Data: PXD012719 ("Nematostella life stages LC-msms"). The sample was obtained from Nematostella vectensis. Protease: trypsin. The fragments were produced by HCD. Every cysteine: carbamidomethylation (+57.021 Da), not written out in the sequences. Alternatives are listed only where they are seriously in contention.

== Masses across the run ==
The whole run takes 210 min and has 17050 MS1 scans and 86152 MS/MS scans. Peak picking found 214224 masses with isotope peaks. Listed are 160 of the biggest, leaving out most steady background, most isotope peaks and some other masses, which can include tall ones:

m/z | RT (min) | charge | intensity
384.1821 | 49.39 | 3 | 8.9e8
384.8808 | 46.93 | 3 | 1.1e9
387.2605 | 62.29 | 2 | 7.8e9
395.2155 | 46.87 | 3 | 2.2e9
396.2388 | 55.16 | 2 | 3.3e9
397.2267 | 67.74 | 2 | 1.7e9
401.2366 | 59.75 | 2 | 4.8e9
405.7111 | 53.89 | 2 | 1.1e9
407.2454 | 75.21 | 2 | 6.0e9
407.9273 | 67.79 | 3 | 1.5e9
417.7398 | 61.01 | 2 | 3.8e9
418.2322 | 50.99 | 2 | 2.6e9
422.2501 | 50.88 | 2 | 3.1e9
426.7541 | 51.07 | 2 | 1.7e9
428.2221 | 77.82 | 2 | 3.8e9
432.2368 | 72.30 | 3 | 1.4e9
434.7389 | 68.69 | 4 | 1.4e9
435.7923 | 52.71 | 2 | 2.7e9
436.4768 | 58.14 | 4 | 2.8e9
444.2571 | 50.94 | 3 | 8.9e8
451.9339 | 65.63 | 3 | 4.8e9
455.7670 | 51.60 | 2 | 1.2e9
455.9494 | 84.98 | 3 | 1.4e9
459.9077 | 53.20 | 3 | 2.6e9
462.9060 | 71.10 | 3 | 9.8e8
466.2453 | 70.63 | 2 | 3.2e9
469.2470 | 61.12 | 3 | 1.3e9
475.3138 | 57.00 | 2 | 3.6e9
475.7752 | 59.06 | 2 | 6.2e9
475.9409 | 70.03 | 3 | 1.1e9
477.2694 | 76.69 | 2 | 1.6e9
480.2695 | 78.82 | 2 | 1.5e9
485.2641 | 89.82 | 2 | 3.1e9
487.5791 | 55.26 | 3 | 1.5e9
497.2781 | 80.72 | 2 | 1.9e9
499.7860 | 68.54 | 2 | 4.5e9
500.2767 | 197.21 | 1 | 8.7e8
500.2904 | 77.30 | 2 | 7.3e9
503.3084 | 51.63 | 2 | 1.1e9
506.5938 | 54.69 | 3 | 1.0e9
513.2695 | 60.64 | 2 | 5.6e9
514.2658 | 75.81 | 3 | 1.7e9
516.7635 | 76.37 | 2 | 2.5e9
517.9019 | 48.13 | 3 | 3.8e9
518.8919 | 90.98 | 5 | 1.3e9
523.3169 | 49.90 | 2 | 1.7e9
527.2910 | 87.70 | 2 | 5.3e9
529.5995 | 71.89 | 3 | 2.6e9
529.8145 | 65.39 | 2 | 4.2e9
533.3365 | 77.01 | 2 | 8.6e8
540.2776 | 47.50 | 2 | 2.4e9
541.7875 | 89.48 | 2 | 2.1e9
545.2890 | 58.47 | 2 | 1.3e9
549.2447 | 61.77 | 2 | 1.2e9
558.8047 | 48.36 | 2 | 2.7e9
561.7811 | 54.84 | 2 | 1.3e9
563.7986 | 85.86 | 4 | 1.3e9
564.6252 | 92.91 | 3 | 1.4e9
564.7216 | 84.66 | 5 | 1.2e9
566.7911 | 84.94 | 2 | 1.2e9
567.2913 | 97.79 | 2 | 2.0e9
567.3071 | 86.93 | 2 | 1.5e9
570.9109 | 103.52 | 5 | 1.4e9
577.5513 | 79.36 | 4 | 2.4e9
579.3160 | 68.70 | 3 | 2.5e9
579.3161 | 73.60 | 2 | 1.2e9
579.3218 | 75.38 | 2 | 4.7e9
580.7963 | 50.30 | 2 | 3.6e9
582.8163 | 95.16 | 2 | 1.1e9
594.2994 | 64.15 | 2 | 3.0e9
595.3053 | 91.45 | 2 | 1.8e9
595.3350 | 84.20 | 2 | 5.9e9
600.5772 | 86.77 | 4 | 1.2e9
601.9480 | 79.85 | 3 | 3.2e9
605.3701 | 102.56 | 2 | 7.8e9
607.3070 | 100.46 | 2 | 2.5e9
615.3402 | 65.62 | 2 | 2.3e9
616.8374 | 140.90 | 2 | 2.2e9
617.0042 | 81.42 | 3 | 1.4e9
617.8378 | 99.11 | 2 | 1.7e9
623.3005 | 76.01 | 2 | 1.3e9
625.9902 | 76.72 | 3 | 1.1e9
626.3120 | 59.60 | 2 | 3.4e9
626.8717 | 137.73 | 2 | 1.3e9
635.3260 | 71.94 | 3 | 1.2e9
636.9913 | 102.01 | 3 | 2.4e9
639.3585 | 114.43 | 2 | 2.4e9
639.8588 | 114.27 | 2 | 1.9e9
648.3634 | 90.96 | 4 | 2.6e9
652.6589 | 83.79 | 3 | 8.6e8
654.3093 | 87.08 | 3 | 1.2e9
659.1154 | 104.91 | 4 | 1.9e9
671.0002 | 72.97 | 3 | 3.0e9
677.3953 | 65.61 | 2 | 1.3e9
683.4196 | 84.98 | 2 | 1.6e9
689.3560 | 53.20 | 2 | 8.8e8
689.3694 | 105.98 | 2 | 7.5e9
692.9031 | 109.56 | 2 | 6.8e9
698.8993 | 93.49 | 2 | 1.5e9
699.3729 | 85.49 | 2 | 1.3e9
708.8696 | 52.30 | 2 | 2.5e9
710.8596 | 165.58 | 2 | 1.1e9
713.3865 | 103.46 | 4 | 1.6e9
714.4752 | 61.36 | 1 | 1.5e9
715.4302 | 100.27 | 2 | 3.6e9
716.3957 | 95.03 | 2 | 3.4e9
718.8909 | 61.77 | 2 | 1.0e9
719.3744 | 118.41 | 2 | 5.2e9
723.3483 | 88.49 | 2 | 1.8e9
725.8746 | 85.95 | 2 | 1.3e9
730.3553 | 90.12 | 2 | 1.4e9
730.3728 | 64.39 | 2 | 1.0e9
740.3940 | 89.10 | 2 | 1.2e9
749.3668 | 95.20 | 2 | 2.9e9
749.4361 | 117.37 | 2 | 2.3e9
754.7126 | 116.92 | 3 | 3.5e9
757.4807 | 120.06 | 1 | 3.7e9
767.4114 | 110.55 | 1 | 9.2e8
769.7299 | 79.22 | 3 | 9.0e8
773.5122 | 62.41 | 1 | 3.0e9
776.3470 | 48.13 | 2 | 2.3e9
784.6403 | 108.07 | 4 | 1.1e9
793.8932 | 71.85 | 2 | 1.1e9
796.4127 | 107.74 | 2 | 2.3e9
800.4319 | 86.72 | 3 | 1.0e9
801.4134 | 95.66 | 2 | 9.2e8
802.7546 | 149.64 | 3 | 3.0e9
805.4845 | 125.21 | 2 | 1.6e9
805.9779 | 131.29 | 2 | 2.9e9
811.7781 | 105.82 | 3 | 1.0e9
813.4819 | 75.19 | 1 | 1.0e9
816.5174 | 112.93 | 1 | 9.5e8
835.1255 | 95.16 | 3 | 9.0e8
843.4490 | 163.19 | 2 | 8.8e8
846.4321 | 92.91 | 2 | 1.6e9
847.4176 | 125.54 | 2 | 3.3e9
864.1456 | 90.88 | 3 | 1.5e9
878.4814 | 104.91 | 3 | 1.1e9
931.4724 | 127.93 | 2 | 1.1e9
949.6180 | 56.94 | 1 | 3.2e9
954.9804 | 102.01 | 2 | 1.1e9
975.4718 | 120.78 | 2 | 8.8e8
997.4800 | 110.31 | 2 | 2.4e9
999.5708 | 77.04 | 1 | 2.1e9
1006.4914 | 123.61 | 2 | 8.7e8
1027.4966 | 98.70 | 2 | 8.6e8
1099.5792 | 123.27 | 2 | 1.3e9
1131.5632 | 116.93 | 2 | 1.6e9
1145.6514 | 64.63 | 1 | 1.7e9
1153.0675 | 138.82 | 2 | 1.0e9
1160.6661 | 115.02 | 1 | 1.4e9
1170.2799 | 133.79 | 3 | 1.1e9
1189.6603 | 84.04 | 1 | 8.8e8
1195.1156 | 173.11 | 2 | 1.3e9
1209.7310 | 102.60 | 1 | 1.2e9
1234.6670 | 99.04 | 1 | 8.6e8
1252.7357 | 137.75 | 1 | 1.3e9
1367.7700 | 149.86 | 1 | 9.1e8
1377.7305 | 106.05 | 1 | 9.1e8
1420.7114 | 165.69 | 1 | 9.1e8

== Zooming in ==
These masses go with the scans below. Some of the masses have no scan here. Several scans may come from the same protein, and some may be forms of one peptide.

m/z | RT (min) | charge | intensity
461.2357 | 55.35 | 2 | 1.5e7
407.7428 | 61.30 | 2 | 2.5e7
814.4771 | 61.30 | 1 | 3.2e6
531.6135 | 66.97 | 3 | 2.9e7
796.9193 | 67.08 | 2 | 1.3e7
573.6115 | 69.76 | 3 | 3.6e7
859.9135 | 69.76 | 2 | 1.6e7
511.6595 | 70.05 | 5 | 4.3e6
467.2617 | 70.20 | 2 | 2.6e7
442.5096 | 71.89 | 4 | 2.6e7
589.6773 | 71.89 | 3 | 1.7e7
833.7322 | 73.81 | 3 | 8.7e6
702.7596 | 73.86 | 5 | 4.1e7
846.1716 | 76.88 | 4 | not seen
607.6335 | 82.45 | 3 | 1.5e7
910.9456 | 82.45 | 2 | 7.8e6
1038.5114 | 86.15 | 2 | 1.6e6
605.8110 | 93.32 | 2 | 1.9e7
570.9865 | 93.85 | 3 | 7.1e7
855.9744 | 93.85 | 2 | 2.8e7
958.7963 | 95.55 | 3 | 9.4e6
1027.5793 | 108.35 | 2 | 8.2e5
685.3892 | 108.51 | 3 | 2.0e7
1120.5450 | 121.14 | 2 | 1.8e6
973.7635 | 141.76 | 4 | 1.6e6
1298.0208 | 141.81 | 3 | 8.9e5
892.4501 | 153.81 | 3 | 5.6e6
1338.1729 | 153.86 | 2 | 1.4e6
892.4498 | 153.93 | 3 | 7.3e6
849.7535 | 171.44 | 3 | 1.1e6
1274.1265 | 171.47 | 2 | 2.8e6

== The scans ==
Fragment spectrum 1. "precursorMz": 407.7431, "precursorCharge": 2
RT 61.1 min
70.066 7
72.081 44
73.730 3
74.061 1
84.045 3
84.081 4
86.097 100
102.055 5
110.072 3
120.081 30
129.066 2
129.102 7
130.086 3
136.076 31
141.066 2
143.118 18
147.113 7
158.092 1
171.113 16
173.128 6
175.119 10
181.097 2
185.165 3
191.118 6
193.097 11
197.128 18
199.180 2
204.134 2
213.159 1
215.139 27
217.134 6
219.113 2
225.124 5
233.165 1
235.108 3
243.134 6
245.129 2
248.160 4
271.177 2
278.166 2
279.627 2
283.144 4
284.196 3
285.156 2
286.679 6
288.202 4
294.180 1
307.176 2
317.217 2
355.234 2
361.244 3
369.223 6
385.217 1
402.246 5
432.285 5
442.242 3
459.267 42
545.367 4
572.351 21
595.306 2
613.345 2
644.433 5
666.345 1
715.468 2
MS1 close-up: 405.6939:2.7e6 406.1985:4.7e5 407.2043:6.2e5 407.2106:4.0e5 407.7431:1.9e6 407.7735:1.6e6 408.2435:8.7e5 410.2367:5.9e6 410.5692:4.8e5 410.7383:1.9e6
Peptide: ELLGNIR [very likely, 85%]
Explained peaks: imm E-H2O at 84.045 | imm L/I at 86.097 | a1 at 102.055 | y1-NH3 at 158.092 | y1 at 175.119 | a2 at 215.139 | b2-H2O at 225.124 | b2 at 243.134 | y2-NH3 at 271.177 | y5-NH3++ at 278.166 | internal LLG at 284.196 | internal LGN at 285.156 | y5++ at 286.679 | y2 at 288.202 | y3-NH3 at 385.217 | y3 at 402.246 | y4-NH3 at 442.242 | y4 at 459.267 | y5 at 572.351
Probably co-isolated: VAVIALTK/2 at m/z 407.77, with y1 at 147.113 | b2 at 171.113 | y2 at 248.160 | y3 at 361.244 | y4 at 432.285 | y5 at 545.367 | y6 at 644.433 | y7 at 715.468

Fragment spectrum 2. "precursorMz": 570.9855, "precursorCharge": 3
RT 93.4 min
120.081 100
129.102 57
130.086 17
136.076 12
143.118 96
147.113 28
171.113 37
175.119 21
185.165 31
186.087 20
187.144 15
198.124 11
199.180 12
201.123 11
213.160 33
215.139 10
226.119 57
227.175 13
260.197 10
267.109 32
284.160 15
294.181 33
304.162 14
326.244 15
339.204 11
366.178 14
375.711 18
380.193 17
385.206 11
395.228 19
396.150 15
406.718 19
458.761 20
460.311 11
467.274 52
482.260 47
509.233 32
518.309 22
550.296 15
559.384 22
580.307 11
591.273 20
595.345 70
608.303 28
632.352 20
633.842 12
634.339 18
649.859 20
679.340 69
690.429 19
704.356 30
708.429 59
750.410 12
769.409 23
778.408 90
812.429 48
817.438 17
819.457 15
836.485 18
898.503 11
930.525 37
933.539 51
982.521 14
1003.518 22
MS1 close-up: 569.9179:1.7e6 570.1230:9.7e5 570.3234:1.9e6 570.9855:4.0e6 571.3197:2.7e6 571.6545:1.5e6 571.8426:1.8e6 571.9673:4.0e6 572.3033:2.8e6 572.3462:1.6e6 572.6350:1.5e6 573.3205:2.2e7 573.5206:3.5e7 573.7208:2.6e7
Peptide: AVIEHEVPQILSTFK [near certain, 99%]
Explained peaks: imm F at 120.081 | y1-H2O at 129.102 | y1-NH3 at 130.086 | a2 at 143.118 | y1 at 147.113 | b2 at 171.113 | internal VI-CO at 185.165 | internal PQ-CO at 198.124 | internal IL-CO at 199.180 | internal LS at 201.123 | internal VI at 213.160 | internal PQ at 226.119 | internal IL at 227.175 | internal EH at 267.109 | y2 at 294.181 | internal PQI at 339.204 | internal HEV at 366.178 | internal IEH at 380.193 | y3 at 395.228 | internal EHE at 396.150 | y8-NH3++ at 458.761 | y8++ at 467.274 | y4 at 482.260 | internal IEHE at 509.233 | b5 at 550.296 | y5 at 595.345 | y11++ at 649.859 | b6 at 679.340 | y6 at 708.429 | a7 at 750.410 | b7 at 778.408 | y7-NH3 at 819.457 | y7 at 836.485 | y8 at 933.539 | b9 at 1003.518

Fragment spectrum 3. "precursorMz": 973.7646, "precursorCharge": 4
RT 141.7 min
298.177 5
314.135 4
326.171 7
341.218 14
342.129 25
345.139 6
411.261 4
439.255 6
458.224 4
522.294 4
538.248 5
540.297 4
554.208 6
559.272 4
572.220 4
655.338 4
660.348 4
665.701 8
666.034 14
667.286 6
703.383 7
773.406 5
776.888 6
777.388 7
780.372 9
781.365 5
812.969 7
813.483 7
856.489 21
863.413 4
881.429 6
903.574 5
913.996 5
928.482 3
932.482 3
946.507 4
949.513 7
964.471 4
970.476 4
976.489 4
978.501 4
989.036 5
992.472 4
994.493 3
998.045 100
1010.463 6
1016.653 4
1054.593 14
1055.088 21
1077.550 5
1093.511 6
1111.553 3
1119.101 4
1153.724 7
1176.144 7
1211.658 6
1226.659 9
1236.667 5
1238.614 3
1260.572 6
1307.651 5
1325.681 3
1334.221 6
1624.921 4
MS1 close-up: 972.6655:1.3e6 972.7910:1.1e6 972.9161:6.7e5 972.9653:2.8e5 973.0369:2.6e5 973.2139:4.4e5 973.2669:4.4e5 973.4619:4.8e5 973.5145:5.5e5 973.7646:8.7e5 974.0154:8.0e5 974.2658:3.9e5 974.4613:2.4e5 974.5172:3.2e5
Peptide: ETPDEPVEITITLTNELPADSPTCLHLFNIILKR picked at isotope +2 [very likely, 90%]
Explained peaks: internal TPD at 314.135 | internal EPV at 326.171 | internal NII at 341.218 | internal PDE at 342.129 | internal TNE at 345.139 | internal PVEI at 439.255 | internal LTNE at 458.224 | internal PDEPV at 538.248 | internal PVEIT at 540.297 | b5-H2O at 554.208 | b5 at 572.220 | y17+++ at 665.701 | y17+++ M+1 at 666.034 | y18+++ at 703.383 | y13++ at 812.969 | y14++ at 856.489 | y7 at 903.574 | y15++ at 913.996 | y16++ at 949.513 | y17-H2O++ at 989.036 | b9-H2O at 992.472 | y17++ at 998.045 | b9 at 1010.463 | y8 at 1016.653 | y18++ at 1054.593 | y18++ M+1 at 1055.088 | b10-H2O at 1093.511 | y19++ at 1119.101 | y9 at 1153.724 | y20++ at 1176.144 | y21++ at 1226.659 | b12-H2O at 1307.651 | y13 at 1624.921

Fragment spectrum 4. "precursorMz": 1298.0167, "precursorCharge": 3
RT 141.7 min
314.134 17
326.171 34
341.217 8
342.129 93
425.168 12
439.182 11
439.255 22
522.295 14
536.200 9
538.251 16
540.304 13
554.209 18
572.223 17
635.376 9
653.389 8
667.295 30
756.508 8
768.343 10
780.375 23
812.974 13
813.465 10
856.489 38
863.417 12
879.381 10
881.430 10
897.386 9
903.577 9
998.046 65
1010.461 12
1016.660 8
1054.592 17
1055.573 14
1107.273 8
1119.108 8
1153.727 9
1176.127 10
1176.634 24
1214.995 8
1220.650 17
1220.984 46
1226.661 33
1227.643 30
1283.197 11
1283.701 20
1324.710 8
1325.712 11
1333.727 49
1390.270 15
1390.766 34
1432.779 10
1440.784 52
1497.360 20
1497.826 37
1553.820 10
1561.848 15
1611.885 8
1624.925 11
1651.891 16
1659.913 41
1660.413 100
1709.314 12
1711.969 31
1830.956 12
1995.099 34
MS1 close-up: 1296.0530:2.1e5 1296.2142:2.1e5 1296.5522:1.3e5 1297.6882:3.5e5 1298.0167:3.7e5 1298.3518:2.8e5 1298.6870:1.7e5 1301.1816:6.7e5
Peptide: ETPDEPVEITITLTNELPADSPTCLHLFNIILKR picked at isotope +2 [near certain, 99%]
Explained peaks: internal TPD at 314.134 | internal EPV at 326.171 | internal NII at 341.217 | internal PDE at 342.129 | b4-H2O at 425.168 | internal PDEP at 439.182 | internal PVEI at 439.255 | internal PDEPV at 538.251 | internal PVEIT at 540.304 | b5-H2O at 554.209 | b5 at 572.223 | internal PVEITI at 653.389 | internal PDEPVE at 667.295 | y6 at 756.508 | b7 at 768.343 | y13++ at 812.974 | y14++ at 856.489 | b8-H2O at 879.381 | b8 at 897.386 | y7 at 903.577 | y17++ at 998.046 | b9 at 1010.461 | y8 at 1016.660 | y18++ at 1054.592 | y19++ at 1119.108 | y9 at 1153.727 | y20++ at 1176.127 | y20++ M+1 at 1176.634 | y32+++ at 1220.650 | y32+++ M+1 at 1220.984 | y21++ at 1226.661 | y22++ at 1283.197 | y22++ M+1 at 1283.701 | y23-H2O++ at 1324.710 | y23++ at 1333.727 | y24++ at 1390.270 | y24++ M+1 at 1390.766 | y25++ at 1440.784 | y27++ at 1561.848 | y13 at 1624.925 | y29++ at 1659.913 | y29++ M+1 at 1660.413 | y14 at 1711.969 | y17 at 1995.099

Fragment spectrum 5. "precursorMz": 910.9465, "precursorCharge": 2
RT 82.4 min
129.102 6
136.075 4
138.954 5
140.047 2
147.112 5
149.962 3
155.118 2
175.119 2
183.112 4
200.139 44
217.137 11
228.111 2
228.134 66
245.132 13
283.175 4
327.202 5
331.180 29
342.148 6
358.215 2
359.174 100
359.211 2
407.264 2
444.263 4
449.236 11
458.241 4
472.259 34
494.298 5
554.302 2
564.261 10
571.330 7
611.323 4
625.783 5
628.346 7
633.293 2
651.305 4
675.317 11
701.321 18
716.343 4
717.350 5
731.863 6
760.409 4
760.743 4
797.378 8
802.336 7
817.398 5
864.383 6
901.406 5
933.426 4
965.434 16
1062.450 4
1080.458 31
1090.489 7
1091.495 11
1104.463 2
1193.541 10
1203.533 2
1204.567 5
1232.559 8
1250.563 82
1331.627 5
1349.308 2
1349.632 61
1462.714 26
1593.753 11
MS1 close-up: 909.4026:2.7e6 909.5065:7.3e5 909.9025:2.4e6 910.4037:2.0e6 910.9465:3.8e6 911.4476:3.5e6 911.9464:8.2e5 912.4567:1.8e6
Peptide: NLMIVGIDTYHDSSQK [near certain, 99%]
Explained peaks: y1-H2O at 129.102 | imm Y at 136.075 | y1 at 147.112 | a2 at 200.139 | internal LM-CO at 217.137 | b2 at 228.134 | internal LM at 245.132 | a3 at 331.180 | b3-NH3 at 342.148 | internal LMI at 358.215 | b3 at 359.174 | a4 at 444.263 | y4 at 449.236 | b4 at 472.259 | b5-NH3 at 554.302 | y5 at 564.261 | b5 at 571.330 | b6-NH3 at 611.323 | y11++ at 625.783 | b6 at 628.346 | y12++ at 675.317 | y6 at 701.321 | y13++ at 731.863 | y14++ at 797.378 | y7 at 864.383 | y8 at 965.434 | y9-H2O at 1062.450 | y9 at 1080.458 | y10 at 1193.541 | y11-H2O at 1232.559 | y11 at 1250.563 | y12-H2O at 1331.627 | y12 at 1349.632 | y13 at 1462.714 | y14 at 1593.753

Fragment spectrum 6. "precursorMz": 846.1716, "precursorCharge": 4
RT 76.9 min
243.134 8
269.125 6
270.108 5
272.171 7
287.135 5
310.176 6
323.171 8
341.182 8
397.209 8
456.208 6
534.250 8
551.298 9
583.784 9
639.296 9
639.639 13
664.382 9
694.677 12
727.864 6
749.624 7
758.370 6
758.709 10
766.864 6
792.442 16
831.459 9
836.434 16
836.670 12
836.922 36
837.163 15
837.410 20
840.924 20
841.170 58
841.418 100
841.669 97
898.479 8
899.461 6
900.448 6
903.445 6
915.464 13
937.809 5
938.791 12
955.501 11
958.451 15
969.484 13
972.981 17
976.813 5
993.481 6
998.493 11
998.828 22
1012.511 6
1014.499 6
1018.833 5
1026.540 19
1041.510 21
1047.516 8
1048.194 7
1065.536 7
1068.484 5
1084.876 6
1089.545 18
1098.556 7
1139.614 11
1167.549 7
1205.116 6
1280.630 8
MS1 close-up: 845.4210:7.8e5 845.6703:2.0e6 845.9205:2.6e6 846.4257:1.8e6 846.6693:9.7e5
Peptide: QGTVSPTHYNVIHDTTGLRPDHWQQLSYK picked at isotope +3 [likely, 75%]; alternatively QGTVSPTHYN[Deamidated]VIHDTTGLRPDHWQQLSYK picked at isotope +2 [long shot, 10%]
Explained peaks (top candidate): b3-H2O at 269.125 | b3-NH3 at 270.108 | b3 at 287.135 | y2 at 310.176 | y3 at 397.209 | b5-NH3 at 456.208 | b10-H2O++ at 534.250 | b11-H2O++ at 583.784 | y17+++ at 694.677 | b14-NH3++ at 766.864 | prec-H2O++++ at 840.924 | prec-NH3++++ at 841.170 | prec-NH3++++ M+1 at 841.418 | prec-NH3++++ M+2 at 841.669 | y22+++ at 903.445 | y15++ at 915.464 | y24+++ at 969.484 | y16++ at 972.981 | y25+++ at 998.493 | y25+++ M+1 at 998.828 | y17++ at 1041.510 | b10-NH3 at 1068.484 | y8 at 1089.545 | b11-NH3 at 1167.549 | b12-NH3 at 1280.630

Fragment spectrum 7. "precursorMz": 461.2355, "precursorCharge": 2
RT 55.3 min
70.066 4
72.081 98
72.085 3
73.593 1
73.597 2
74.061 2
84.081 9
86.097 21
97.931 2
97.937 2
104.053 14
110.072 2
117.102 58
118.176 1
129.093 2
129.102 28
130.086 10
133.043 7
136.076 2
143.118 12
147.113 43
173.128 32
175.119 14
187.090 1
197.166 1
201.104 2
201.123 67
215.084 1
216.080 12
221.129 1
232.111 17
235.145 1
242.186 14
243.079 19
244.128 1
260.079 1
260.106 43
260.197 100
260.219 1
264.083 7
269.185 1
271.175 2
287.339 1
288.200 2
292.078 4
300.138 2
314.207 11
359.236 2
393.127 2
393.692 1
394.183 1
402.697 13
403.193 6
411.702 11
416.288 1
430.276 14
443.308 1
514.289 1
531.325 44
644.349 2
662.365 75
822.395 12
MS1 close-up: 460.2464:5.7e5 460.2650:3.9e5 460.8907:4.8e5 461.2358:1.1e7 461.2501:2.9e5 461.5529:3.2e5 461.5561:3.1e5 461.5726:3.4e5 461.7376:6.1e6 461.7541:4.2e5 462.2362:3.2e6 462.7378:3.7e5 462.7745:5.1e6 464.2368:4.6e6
Peptide: VCMTAALR [near certain, 99%]
Explained peaks: imm V at 72.081 | imm T at 74.061 | imm L/I at 86.097 | imm M at 104.053 | imm C(cam) at 133.043 | y1 at 175.119 | a2 at 232.111 | internal TAA at 244.128 | b2 at 260.106 | internal CM-CO at 264.083 | y2-NH3 at 271.175 | y2 at 288.200 | internal CM at 292.078 | y3 at 359.236 | internal CMT at 393.127 | y7-H2O++ at 402.697 | y7++ at 411.702 | y4 at 430.276 | y5 at 531.325 | y6-H2O at 644.349 | y6 at 662.365 | y7 at 822.395

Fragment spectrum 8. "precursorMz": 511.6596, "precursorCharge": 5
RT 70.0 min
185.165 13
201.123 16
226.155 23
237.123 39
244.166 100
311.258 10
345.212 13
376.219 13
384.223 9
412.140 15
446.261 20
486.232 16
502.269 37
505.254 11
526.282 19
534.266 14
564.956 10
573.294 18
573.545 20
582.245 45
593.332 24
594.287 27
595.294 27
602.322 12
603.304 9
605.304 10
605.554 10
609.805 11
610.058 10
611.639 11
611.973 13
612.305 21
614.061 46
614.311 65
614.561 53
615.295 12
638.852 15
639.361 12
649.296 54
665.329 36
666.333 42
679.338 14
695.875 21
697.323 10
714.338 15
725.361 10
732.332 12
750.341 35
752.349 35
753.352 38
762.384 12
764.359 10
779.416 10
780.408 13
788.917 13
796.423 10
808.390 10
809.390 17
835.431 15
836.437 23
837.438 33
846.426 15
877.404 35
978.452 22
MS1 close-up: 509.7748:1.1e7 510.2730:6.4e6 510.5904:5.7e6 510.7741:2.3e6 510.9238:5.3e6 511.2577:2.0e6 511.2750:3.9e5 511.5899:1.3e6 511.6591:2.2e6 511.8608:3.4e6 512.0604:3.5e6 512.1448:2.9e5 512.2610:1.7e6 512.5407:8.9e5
Peptide: TYRVDDIDWNKRPNSTFTTPK [very likely, 90%]
Explained peaks: y2-H2O at 226.155 | a2 at 237.123 | y2 at 244.166 | y3 at 345.212 | y4 at 446.261 | internal RVDD at 486.232 | y13+++ at 526.282 | internal YRVD at 534.266 | y5 at 593.332 | y15+++ at 602.322 | y11++ at 638.852 | y12++ at 695.875 | b6-H2O at 732.332 | b6 at 750.341 | y13-NH3++ at 780.408 | y13++ at 788.917 | y14++ at 846.426 | b8 at 978.452

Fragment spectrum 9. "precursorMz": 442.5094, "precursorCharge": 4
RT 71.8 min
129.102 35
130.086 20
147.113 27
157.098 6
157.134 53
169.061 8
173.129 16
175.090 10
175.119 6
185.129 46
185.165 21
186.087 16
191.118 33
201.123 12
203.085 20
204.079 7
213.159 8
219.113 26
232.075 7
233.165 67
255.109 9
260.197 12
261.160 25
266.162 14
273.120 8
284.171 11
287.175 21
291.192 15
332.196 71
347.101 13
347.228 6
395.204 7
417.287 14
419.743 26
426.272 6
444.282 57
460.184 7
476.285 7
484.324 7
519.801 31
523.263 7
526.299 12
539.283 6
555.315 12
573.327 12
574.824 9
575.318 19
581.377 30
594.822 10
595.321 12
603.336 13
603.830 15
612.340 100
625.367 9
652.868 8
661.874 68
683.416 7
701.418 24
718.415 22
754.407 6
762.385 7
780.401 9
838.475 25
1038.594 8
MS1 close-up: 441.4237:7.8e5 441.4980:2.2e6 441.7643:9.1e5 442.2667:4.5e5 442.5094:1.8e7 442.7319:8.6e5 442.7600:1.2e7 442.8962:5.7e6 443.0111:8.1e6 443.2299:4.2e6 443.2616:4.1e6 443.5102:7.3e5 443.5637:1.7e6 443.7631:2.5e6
Peptide: LAFLVGQSLHKEPSLK [near certain, 99%]
Explained peaks: y1-H2O at 129.102 | y1-NH3 at 130.086 | y1 at 147.113 | internal VG at 157.098 | a2 at 157.134 | internal SL-CO at 173.129 | b2 at 185.129 | internal LV-CO at 185.165 | internal GQ at 186.087 | internal AF-CO at 191.118 | internal SL at 201.123 | internal LV at 213.159 | internal AF at 219.113 | internal FL-CO at 233.165 | internal GQS-H2O at 255.109 | y2 at 260.197 | internal FL at 261.160 | internal HK at 266.162 | internal GQS at 273.120 | b3 at 332.196 | y3 at 347.228 | internal HKE at 395.204 | y7++ at 419.743 | y4-H2O at 426.272 | y4 at 444.282 | y8++ at 476.285 | y9++ at 519.801 | y5-H2O at 555.315 | y5 at 573.327 | y10-H2O++ at 574.824 | y10-NH3++ at 575.318 | y11-H2O++ at 603.336 | y11-NH3++ at 603.830 | y11++ at 612.340 | y12-H2O++ at 652.868 | y12++ at 661.874 | y6 at 701.418 | y13++ at 718.415 | y7 at 838.475 | y9 at 1038.594
Probably co-isolated: ICADLEVLEHK/3 at m/z 442.90, with y2 at 284.171 | b4 at 460.184 | y4 at 526.299 | y5 at 625.367 | y6 at 754.407

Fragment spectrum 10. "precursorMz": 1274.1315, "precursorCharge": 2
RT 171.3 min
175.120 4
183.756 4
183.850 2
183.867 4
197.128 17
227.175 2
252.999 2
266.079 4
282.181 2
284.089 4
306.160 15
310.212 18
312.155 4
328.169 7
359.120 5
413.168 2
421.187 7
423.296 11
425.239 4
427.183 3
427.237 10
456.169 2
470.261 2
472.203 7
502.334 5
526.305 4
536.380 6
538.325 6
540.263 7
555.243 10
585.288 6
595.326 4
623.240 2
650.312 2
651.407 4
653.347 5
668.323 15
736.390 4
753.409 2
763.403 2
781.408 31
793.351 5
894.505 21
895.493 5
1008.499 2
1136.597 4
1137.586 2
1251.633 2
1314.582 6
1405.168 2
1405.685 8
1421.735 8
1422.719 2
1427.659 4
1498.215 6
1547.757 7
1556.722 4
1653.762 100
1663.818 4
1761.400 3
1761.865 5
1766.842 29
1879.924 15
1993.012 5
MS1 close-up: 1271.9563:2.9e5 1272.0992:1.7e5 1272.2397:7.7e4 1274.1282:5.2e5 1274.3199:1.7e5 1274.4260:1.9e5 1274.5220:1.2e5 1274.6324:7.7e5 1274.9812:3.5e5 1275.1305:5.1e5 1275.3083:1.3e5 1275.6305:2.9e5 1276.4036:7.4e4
Peptide: GADDPVLLLPELCFLTGLSDDMR [near certain, 99%]
Explained peaks: y1 at 175.120 | internal PV at 197.128 | internal LL at 227.175 | y2 at 306.160 | internal PVL at 310.212 | internal DPV at 312.155 | b4 at 359.120 | y3 at 421.187 | internal PVLL at 423.296 | internal DPVL at 425.239 | internal DDPV at 427.183 | b5 at 456.169 | internal PVLLL at 536.380 | b6 at 555.243 | y5 at 623.240 | b7-H2O at 650.312 | b7 at 668.323 | a8 at 753.409 | b8-H2O at 763.403 | b8 at 781.408 | y7 at 793.351 | b9 at 894.505 | y11 at 1314.582 | y12 at 1427.659 | y13 at 1556.722 | y14 at 1653.762 | y15 at 1766.842 | y16 at 1879.924 | y17 at 1993.012

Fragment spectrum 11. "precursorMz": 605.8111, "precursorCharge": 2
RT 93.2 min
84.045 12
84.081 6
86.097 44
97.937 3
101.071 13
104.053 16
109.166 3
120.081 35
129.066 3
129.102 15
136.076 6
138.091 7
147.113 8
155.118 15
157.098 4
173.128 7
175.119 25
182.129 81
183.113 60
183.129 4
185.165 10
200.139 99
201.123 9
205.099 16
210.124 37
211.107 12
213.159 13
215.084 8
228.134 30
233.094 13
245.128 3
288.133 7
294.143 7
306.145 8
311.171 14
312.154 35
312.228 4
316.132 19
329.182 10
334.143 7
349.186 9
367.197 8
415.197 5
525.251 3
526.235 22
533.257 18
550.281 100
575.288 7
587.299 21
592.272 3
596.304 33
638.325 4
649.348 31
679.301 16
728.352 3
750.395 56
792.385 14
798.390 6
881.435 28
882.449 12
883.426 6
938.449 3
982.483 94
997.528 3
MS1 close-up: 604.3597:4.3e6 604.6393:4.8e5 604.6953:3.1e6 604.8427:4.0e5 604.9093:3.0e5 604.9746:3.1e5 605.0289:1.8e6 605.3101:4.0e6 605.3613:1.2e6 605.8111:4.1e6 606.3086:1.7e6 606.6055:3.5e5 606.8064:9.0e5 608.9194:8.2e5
Peptide: QVTMTVPFMR picked at isotope +1 [very likely, 90%]
Explained peaks: imm Q-NH3 at 84.045 | a1 at 101.071 | imm M at 104.053 | imm F at 120.081 | internal VT-CO at 173.128 | y1 at 175.119 | internal VT-H2O at 183.113 | a2 at 200.139 | internal VT at 201.123 | internal TM-CO at 205.099 | b2-H2O at 210.124 | b2-NH3 at 211.107 | internal TM-H2O at 215.084 | b2 at 228.134 | internal TM at 233.094 | internal PF at 245.128 | b3-H2O at 311.171 | b3-NH3 at 312.154 | internal TMT-H2O at 316.132 | b3 at 329.182 | internal TMT at 334.143 | y4-NH3 at 533.257 | y4 at 550.281 | prec-H2O++ at 596.304 | y5 at 649.348 | y6 at 750.395 | y7 at 881.435 | y8 at 982.483

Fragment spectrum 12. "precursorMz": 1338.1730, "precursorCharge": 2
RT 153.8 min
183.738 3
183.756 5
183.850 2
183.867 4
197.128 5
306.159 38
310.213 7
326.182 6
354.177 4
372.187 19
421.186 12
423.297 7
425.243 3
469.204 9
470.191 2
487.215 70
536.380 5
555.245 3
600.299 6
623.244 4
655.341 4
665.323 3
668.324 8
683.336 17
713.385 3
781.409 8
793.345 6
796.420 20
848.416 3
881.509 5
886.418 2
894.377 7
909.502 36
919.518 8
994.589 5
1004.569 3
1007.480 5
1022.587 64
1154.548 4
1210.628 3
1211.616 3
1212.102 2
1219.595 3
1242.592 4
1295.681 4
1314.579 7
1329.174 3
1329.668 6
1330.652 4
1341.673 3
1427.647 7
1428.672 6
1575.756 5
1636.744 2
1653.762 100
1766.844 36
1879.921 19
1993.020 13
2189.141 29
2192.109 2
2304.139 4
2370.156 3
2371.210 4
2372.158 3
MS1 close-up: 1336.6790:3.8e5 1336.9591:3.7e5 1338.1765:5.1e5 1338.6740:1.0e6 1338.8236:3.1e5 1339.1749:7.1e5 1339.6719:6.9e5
Compared with scan 10, this peptide measures about 128.08 Da heavier. Shared peaks include scan 10's y3, y5, y7, y11, y14, y15, y16 and y17. Moved by the same mass: scan 10's b4 to 487.215 (b5 here), b6 to 683.336 (b7 here), b7 to 796.420 (b8 here), b8 to 909.502 (b9 here), b9 to 1022.587 (b10 here).
Peptide: KGADDPVLLLPELCFLTGLSDDMR [near certain, 99%]
Explained peaks: internal PV at 197.128 | y2 at 306.159 | internal PVL at 310.213 | b4-H2O at 354.177 | b4 at 372.187 | y3 at 421.186 | internal PVLL at 423.297 | b5-H2O at 469.204 | b5-NH3 at 470.191 | b5 at 487.215 | internal PVLLL at 536.380 | y5 at 623.244 | a7 at 655.341 | b7-H2O at 665.323 | b7 at 683.336 | y7 at 793.345 | b8 at 796.420 | a9 at 881.509 | b9 at 909.502 | a10 at 994.589 | b10-H2O at 1004.569 | y9 at 1007.480 | b10 at 1022.587 | y10 at 1154.548 | y11 at 1314.579 | prec-H2O++ at 1329.174 | prec-NH3++ at 1329.668 | y14-NH3 at 1636.744 | y14 at 1653.762 | y15 at 1766.844 | y16 at 1879.921 | y17 at 1993.020 | y19 at 2189.141 | y20 at 2304.139

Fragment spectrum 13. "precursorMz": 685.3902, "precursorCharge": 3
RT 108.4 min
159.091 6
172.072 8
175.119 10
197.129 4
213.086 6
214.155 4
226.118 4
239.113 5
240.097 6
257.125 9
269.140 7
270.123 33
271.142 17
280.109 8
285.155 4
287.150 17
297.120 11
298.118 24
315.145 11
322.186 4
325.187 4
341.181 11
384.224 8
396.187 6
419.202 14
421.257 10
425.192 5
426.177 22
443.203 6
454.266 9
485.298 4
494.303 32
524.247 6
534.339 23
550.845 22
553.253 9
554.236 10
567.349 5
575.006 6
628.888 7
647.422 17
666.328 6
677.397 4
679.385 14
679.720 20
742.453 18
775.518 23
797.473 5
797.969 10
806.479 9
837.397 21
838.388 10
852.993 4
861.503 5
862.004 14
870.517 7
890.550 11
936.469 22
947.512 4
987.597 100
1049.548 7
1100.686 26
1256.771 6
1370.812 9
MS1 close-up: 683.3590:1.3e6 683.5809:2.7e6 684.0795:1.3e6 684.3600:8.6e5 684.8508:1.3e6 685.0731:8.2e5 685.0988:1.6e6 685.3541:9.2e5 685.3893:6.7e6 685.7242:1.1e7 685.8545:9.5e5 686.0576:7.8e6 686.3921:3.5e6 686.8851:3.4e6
Peptide: QWQQINGVLPDKIIVFR [near certain, 99%]
Explained peaks: imm W at 159.091 | internal NG at 172.072 | y1 at 175.119 | internal PD at 213.086 | internal QQ at 257.125 | internal NGV at 271.142 | internal ING at 285.155 | a2 at 287.150 | b2-NH3 at 298.118 | b2 at 315.145 | y2 at 322.186 | internal PDK at 341.181 | internal INGV at 384.224 | y3 at 421.257 | b3-H2O at 425.192 | b3-NH3 at 426.177 | b3 at 443.203 | internal LPDK at 454.266 | y8-H2O++ at 485.298 | y8++ at 494.303 | y4 at 534.339 | y9++ at 550.845 | b4-H2O at 553.253 | b4-NH3 at 554.236 | internal PDKII at 567.349 | y11++ at 628.888 | y5 at 647.422 | b5-H2O at 666.328 | y12-NH3++ at 677.397 | prec-H2O+++ at 679.385 | prec-NH3+++ at 679.720 | y13++ at 742.453 | y6 at 775.518 | y14-H2O++ at 797.473 | y14-NH3++ at 797.969 | y14++ at 806.479 | b7-H2O at 837.397 | b7-NH3 at 838.388 | y15-H2O++ at 861.503 | y15-NH3++ at 862.004 | y15++ at 870.517 | y7 at 890.550 | b8-H2O at 936.469 | y8 at 987.597 | b9-H2O at 1049.548 | y9 at 1100.686 | y11 at 1256.771 | y12 at 1370.812

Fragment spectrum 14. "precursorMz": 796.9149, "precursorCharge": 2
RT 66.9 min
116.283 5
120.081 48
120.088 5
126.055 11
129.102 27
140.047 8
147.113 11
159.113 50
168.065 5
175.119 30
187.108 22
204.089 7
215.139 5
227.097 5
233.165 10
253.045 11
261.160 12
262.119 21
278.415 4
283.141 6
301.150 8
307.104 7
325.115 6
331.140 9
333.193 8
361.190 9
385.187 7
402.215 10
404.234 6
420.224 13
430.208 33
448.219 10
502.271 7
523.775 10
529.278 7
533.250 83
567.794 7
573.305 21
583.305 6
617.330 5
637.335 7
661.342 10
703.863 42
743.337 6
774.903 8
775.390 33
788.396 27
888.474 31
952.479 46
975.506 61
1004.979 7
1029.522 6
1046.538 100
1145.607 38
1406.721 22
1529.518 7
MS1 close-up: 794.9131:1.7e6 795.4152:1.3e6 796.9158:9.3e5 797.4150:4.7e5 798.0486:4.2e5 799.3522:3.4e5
Peptide: SVGGFVASLNKPCTR [near certain, 99%]
Explained peaks: imm F at 120.081 | a2 at 159.113 | y1 at 175.119 | b2 at 187.108 | internal GGF at 262.119 | b4-H2O at 283.141 | b4 at 301.150 | internal VGGF at 361.190 | a5 at 420.224 | b5-H2O at 430.208 | b5 at 448.219 | y9++ at 523.775 | b6-H2O at 529.278 | y4 at 533.250 | y10++ at 573.305 | y5 at 661.342 | y13++ at 703.863 | y6 at 775.390 | prec-NH3++ at 788.396 | y7 at 888.474 | y8 at 975.506 | y9-NH3 at 1029.522 | y9 at 1046.538 | y10 at 1145.607 | y13 at 1406.721

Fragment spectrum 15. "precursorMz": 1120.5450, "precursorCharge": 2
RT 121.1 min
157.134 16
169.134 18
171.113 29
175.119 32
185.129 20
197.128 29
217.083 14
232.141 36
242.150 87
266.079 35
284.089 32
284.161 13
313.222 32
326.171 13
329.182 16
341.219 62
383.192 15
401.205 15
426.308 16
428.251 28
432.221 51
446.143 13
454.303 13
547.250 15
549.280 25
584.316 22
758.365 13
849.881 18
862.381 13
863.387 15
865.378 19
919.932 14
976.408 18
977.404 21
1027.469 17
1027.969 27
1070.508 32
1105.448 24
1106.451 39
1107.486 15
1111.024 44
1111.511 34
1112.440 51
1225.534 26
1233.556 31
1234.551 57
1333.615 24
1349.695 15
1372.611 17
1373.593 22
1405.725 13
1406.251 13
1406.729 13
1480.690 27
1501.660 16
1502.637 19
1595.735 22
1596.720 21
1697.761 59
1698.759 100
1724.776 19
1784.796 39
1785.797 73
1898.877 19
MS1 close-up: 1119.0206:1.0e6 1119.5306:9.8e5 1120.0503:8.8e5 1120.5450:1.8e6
Peptide: GLAVISPVEFISCSNDCTIR picked at isotope +2 [near certain, 99%]
Explained peaks: b2 at 171.113 | y1 at 175.119 | b3 at 242.150 | internal SPV at 284.161 | a4 at 313.222 | internal PVE at 326.171 | b4 at 341.219 | a5 at 426.308 | b5 at 454.303 | y4 at 549.280 | y7 at 865.378 | prec-NH3++ at 1111.024 | y9 at 1112.440 | y10 at 1225.534 | y11 at 1372.611 | y12 at 1501.660 | y14 at 1697.761 | y14 M+1 at 1698.759 | y15 at 1784.796 | y15 M+1 at 1785.797

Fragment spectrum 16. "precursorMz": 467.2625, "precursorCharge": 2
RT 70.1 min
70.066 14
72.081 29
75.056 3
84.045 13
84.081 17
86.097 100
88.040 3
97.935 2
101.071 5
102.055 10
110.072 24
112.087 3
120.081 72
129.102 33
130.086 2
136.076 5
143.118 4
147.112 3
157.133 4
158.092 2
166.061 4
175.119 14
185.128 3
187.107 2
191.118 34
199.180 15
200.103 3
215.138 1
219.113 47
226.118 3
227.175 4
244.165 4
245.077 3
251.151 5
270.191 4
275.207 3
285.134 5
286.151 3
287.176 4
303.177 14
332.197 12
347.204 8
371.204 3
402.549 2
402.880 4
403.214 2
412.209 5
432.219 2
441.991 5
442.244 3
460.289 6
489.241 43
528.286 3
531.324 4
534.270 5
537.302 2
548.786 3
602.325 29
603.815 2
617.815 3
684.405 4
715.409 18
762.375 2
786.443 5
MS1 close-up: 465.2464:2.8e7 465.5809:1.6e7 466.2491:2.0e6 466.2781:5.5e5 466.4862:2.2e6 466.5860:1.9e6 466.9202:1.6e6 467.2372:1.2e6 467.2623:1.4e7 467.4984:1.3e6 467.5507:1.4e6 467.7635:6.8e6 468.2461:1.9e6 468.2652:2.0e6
Peptide: FALIGEQR [near certain, 99%]
Explained peaks: imm E-H2O at 84.045 | imm L/I at 86.097 | imm Q at 101.071 | imm E at 102.055 | imm R-NH3 at 112.087 | imm F at 120.081 | internal AL-CO at 157.133 | y1-NH3 at 158.092 | y1 at 175.119 | internal AL at 185.128 | a2 at 191.118 | internal LI-CO at 199.180 | b2 at 219.113 | internal LI at 227.175 | y2-NH3 at 286.151 | y2 at 303.177 | b3 at 332.197 | y3 at 432.219 | y4 at 489.241 | y5 at 602.325 | y6 at 715.409 | y7 at 786.443

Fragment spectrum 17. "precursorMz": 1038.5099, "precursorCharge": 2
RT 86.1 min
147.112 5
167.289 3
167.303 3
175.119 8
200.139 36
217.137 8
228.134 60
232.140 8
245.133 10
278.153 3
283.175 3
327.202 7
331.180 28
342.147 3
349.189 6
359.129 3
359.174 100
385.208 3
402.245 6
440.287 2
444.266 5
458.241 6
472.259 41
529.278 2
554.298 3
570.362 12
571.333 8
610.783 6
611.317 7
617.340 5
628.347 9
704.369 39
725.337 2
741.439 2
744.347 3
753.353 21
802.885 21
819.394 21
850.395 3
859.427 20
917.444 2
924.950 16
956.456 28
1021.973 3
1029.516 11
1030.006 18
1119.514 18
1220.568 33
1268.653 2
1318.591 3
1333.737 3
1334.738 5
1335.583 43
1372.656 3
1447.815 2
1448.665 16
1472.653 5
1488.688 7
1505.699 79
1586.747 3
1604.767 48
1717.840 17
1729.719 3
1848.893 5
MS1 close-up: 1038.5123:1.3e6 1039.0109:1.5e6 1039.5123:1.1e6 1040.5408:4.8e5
Compared with scan 5, the neutral mass is about 255.13 Da heavier. Recurring here: scan 5's b2, b3, b4, b5 and b6. Shifted by that mass: scan 5's y1 to 402.245 (y3 here), y4 to 704.369 (y6 here), y5 to 819.394 (y7 here), y6 to 956.456 (y8 here), y7 to 1119.514 (y9 here).
Peptide: NLMIVGIDTYHDSSQK[Acetyl]GR [very likely, 90%]
Explained peaks: y1 at 175.119 | a2 at 200.139 | internal LM-CO at 217.137 | b2 at 228.134 | y2 at 232.140 | internal LM at 245.133 | a3 at 331.180 | b3-NH3 at 342.147 | b3 at 359.174 | internal VGID at 385.208 | y3 at 402.245 | a4 at 444.266 | b4 at 472.259 | b5-NH3 at 554.298 | b5 at 571.333 | y10++ at 610.783 | b6-NH3 at 611.317 | y5 at 617.340 | b6 at 628.347 | y6 at 704.369 | b7 at 741.439 | y13-H2O++ at 744.347 | y13++ at 753.353 | y14++ at 802.885 | y7 at 819.394 | y15++ at 859.427 | y16++ at 924.950 | y8 at 956.456 | prec-H2O++ at 1029.516 | prec-NH3++ at 1030.006 | y9 at 1119.514 | y10 at 1220.568 | y11 at 1335.583 | b12 at 1372.656 | y12 at 1448.665 | y13 at 1505.699 | y14-H2O at 1586.747 | y14 at 1604.767 | y15 at 1717.840 | y16 at 1848.893

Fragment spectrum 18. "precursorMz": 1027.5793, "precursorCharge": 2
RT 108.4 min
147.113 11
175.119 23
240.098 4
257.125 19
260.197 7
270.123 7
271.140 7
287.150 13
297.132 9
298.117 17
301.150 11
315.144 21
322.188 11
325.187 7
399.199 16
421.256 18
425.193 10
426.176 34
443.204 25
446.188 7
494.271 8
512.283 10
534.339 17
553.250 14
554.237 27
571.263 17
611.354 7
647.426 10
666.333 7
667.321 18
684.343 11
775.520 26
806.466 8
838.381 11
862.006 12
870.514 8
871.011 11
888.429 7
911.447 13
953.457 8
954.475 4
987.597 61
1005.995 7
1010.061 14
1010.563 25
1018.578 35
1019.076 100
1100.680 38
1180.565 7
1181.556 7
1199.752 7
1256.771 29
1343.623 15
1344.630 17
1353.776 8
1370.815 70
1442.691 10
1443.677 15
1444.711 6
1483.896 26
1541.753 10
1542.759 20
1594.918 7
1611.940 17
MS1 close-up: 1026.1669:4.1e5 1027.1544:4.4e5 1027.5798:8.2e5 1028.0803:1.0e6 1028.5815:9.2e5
Same neutral mass as scan 13, at another charge and at about the same time. The peaks in common include that scan's y4, y5, y6, y8, y9, y11, y12 and y15++.
Peptide: QWQQINGVLPDKIIVFR [near certain, 99%]
Explained peaks: y1 at 175.119 | internal QQ at 257.125 | internal NGV at 271.140 | a2 at 287.150 | b2-H2O at 297.132 | b2-NH3 at 298.117 | b2 at 315.144 | y2 at 322.188 | y3 at 421.256 | b3-H2O at 425.193 | b3-NH3 at 426.176 | b3 at 443.204 | y4 at 534.339 | b4-H2O at 553.250 | b4-NH3 at 554.237 | b4 at 571.263 | y5 at 647.426 | b5-H2O at 666.333 | b5-NH3 at 667.321 | b5 at 684.343 | y6 at 775.520 | b7-NH3 at 838.381 | y15-NH3++ at 862.006 | y15++ at 870.514 | y15++ M+1 at 871.011 | b8 at 954.475 | y8 at 987.597 | prec-H2O++ at 1018.578 | prec-NH3++ at 1019.076 | y9 at 1100.680 | y10 at 1199.752 | y11 at 1256.771 | y12-NH3 at 1353.776 | y12 at 1370.815 | y13 at 1483.896 | y14-NH3 at 1594.918 | y14 at 1611.940

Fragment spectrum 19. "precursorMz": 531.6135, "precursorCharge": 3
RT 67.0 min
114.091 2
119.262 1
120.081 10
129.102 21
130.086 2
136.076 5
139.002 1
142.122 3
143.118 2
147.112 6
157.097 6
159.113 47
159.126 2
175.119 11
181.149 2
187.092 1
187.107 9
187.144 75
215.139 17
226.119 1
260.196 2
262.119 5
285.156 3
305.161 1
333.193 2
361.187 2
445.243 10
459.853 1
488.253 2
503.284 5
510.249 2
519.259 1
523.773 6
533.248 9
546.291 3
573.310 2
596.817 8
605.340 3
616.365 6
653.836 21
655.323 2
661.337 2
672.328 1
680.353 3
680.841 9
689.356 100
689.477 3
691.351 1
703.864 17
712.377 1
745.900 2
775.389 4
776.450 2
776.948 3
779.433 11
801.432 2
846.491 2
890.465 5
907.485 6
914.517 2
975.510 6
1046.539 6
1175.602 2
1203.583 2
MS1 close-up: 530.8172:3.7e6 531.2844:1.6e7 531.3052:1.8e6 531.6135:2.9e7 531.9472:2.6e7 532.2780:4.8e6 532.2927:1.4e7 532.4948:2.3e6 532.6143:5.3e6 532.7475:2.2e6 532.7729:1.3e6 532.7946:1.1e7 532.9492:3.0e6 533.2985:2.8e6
The same neutral mass as scan 14, in a different charge state and at about the same time. Shared peaks include scan 14's y4, y5, y6, y8, y9, y9++, y10++ and y13++.
Peptide: SVGGFVASLNKPCTR [near certain, 99%]
Explained peaks: imm F at 120.081 | a2 at 159.113 | y1 at 175.119 | b2 at 187.107 | b3-H2O at 226.119 | internal GGF at 262.119 | internal VGGF at 361.187 | y8++ at 488.253 | y9++ at 523.773 | y4 at 533.248 | y10++ at 573.310 | y5 at 661.337 | y13++ at 703.864 | y6 at 775.389 | y8 at 975.510 | y9 at 1046.539

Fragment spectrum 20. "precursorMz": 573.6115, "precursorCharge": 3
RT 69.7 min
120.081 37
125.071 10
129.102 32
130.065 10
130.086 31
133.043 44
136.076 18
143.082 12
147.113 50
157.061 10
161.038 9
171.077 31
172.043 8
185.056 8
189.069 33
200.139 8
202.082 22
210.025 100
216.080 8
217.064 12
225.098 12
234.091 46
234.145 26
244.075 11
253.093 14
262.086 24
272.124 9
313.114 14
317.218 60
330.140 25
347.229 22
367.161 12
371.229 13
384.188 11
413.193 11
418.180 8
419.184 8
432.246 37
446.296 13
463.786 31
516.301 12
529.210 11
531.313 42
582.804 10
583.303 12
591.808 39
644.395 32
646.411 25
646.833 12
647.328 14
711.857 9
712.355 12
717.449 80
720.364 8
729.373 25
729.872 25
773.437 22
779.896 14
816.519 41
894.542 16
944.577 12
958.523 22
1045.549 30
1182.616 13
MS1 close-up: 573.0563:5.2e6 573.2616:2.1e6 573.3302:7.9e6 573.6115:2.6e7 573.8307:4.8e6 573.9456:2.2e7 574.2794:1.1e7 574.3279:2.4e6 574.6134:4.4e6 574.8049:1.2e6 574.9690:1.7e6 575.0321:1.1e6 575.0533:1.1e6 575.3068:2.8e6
Peptide: CTFQHSGQELVDGLK [near certain, 99%]
Explained peaks: imm F at 120.081 | y1-H2O at 129.102 | y1-NH3 at 130.086 | a1 at 133.043 | y1 at 147.113 | internal HS at 225.098 | a2 at 234.091 | b2-H2O at 244.075 | b2 at 262.086 | internal VDG at 272.124 | y3 at 317.218 | internal FQH at 413.193 | y4 at 432.246 | b9-H2O++ at 529.210 | y5 at 531.313 | y11-H2O++ at 582.804 | y11-H2O++ M+1 at 583.303 | y11++ at 591.808 | y6 at 644.395 | y12-H2O++ at 646.833 | y12-NH3++ at 647.328 | y13-H2O++ at 720.364 | y13++ at 729.373 | y13++ M+1 at 729.872 | y7 at 773.437 | y14++ at 779.896 | y9 at 958.523 | y10 at 1045.549 | y11 at 1182.616

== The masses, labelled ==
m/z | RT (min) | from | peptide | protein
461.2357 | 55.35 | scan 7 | VCMTAALR | Piwi1 (A0A286RTH9)
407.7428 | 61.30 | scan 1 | ELLGNIR | Piwi1 (A0A286RTH9)
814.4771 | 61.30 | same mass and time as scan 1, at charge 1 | ELLGNIR | Piwi1 (A0A286RTH9)
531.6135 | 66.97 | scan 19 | SVGGFVASLNKPCTR | Piwi1 (A0A286RTH9)
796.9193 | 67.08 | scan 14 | SVGGFVASLNKPCTR | Piwi1 (A0A286RTH9)
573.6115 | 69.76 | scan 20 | CTFQHSGQELVDGLK | Piwi1 (A0A286RTH9)
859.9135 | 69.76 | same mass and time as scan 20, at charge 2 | CTFQHSGQELVDGLK | Piwi1 (A0A286RTH9)
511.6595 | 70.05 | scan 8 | TYRVDDIDWNKRPNSTFTTPK | Piwi1 (A0A286RTH9)
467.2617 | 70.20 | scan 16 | FALIGEQR | Piwi1 (A0A286RTH9)
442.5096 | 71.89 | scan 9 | LAFLVGQSLHKEPSLK | Piwi1 (A0A286RTH9)
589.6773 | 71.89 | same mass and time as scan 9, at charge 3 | LAFLVGQSLHKEPSLK | Piwi1 (A0A286RTH9)
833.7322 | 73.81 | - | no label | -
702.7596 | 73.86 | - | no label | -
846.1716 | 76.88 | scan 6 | QGTVSPTHYNVIHDTTGLRPDHWQQLSYK picked at isotope +3 (uncertain) | Piwi1 (A0A286RTH9)
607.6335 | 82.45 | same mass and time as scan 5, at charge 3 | NLMIVGIDTYHDSSQK | Piwi1 (A0A286RTH9)
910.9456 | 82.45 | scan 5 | NLMIVGIDTYHDSSQK | Piwi1 (A0A286RTH9)
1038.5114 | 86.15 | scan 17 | NLMIVGIDTYHDSSQK[Acetyl]GR | Piwi1 (A0A286RTH9)
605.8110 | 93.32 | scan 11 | QVTMTVPFMR picked at isotope +1 | Malate synthase (A7RM90)
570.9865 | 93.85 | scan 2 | AVIEHEVPQILSTFK | Piwi1 (A0A286RTH9)
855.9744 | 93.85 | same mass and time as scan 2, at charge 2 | AVIEHEVPQILSTFK | Piwi1 (A0A286RTH9)
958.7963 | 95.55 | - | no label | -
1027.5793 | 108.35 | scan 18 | QWQQINGVLPDKIIVFR | Piwi1 (A0A286RTH9)
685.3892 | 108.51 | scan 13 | QWQQINGVLPDKIIVFR | Piwi1 (A0A286RTH9)
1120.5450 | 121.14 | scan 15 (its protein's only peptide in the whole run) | GLAVISPVEFISCSNDCTIR picked at isotope +2 | Phospholipase A-2-activating protein (A7SIH5) (rests on one peptide)
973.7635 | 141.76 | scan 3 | ETPDEPVEITITLTNELPADSPTCLHLFNIILKR picked at isotope +2 | Piwi1 (A0A286RTH9)
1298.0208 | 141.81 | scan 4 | ETPDEPVEITITLTNELPADSPTCLHLFNIILKR picked at isotope +2 | Piwi1 (A0A286RTH9)
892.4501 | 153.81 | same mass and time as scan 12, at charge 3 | KGADDPVLLLPELCFLTGLSDDMR | Piwi1 (A0A286RTH9)
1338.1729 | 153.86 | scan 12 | KGADDPVLLLPELCFLTGLSDDMR | Piwi1 (A0A286RTH9)
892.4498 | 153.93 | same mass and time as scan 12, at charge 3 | KGADDPVLLLPELCFLTGLSDDMR | Piwi1 (A0A286RTH9)
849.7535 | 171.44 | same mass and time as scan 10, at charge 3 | GADDPVLLLPELCFLTGLSDDMR | Piwi1 (A0A286RTH9)
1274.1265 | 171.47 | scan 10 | GADDPVLLLPELCFLTGLSDDMR | Piwi1 (A0A286RTH9)

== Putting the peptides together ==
- Scans 1, 2, 3, 4, 5, 6, 7, 8, 9, 10, 12, 13, 14, 16, 17, 18, 19 and 20: 15 peptides of Piwi1 (A0A286RTH9). These scans cover residues 147-161, 189-222, 321-341, 382-405, 635-667, 672-711, 721-735, 801-829 and 853-868 of its 876 residues.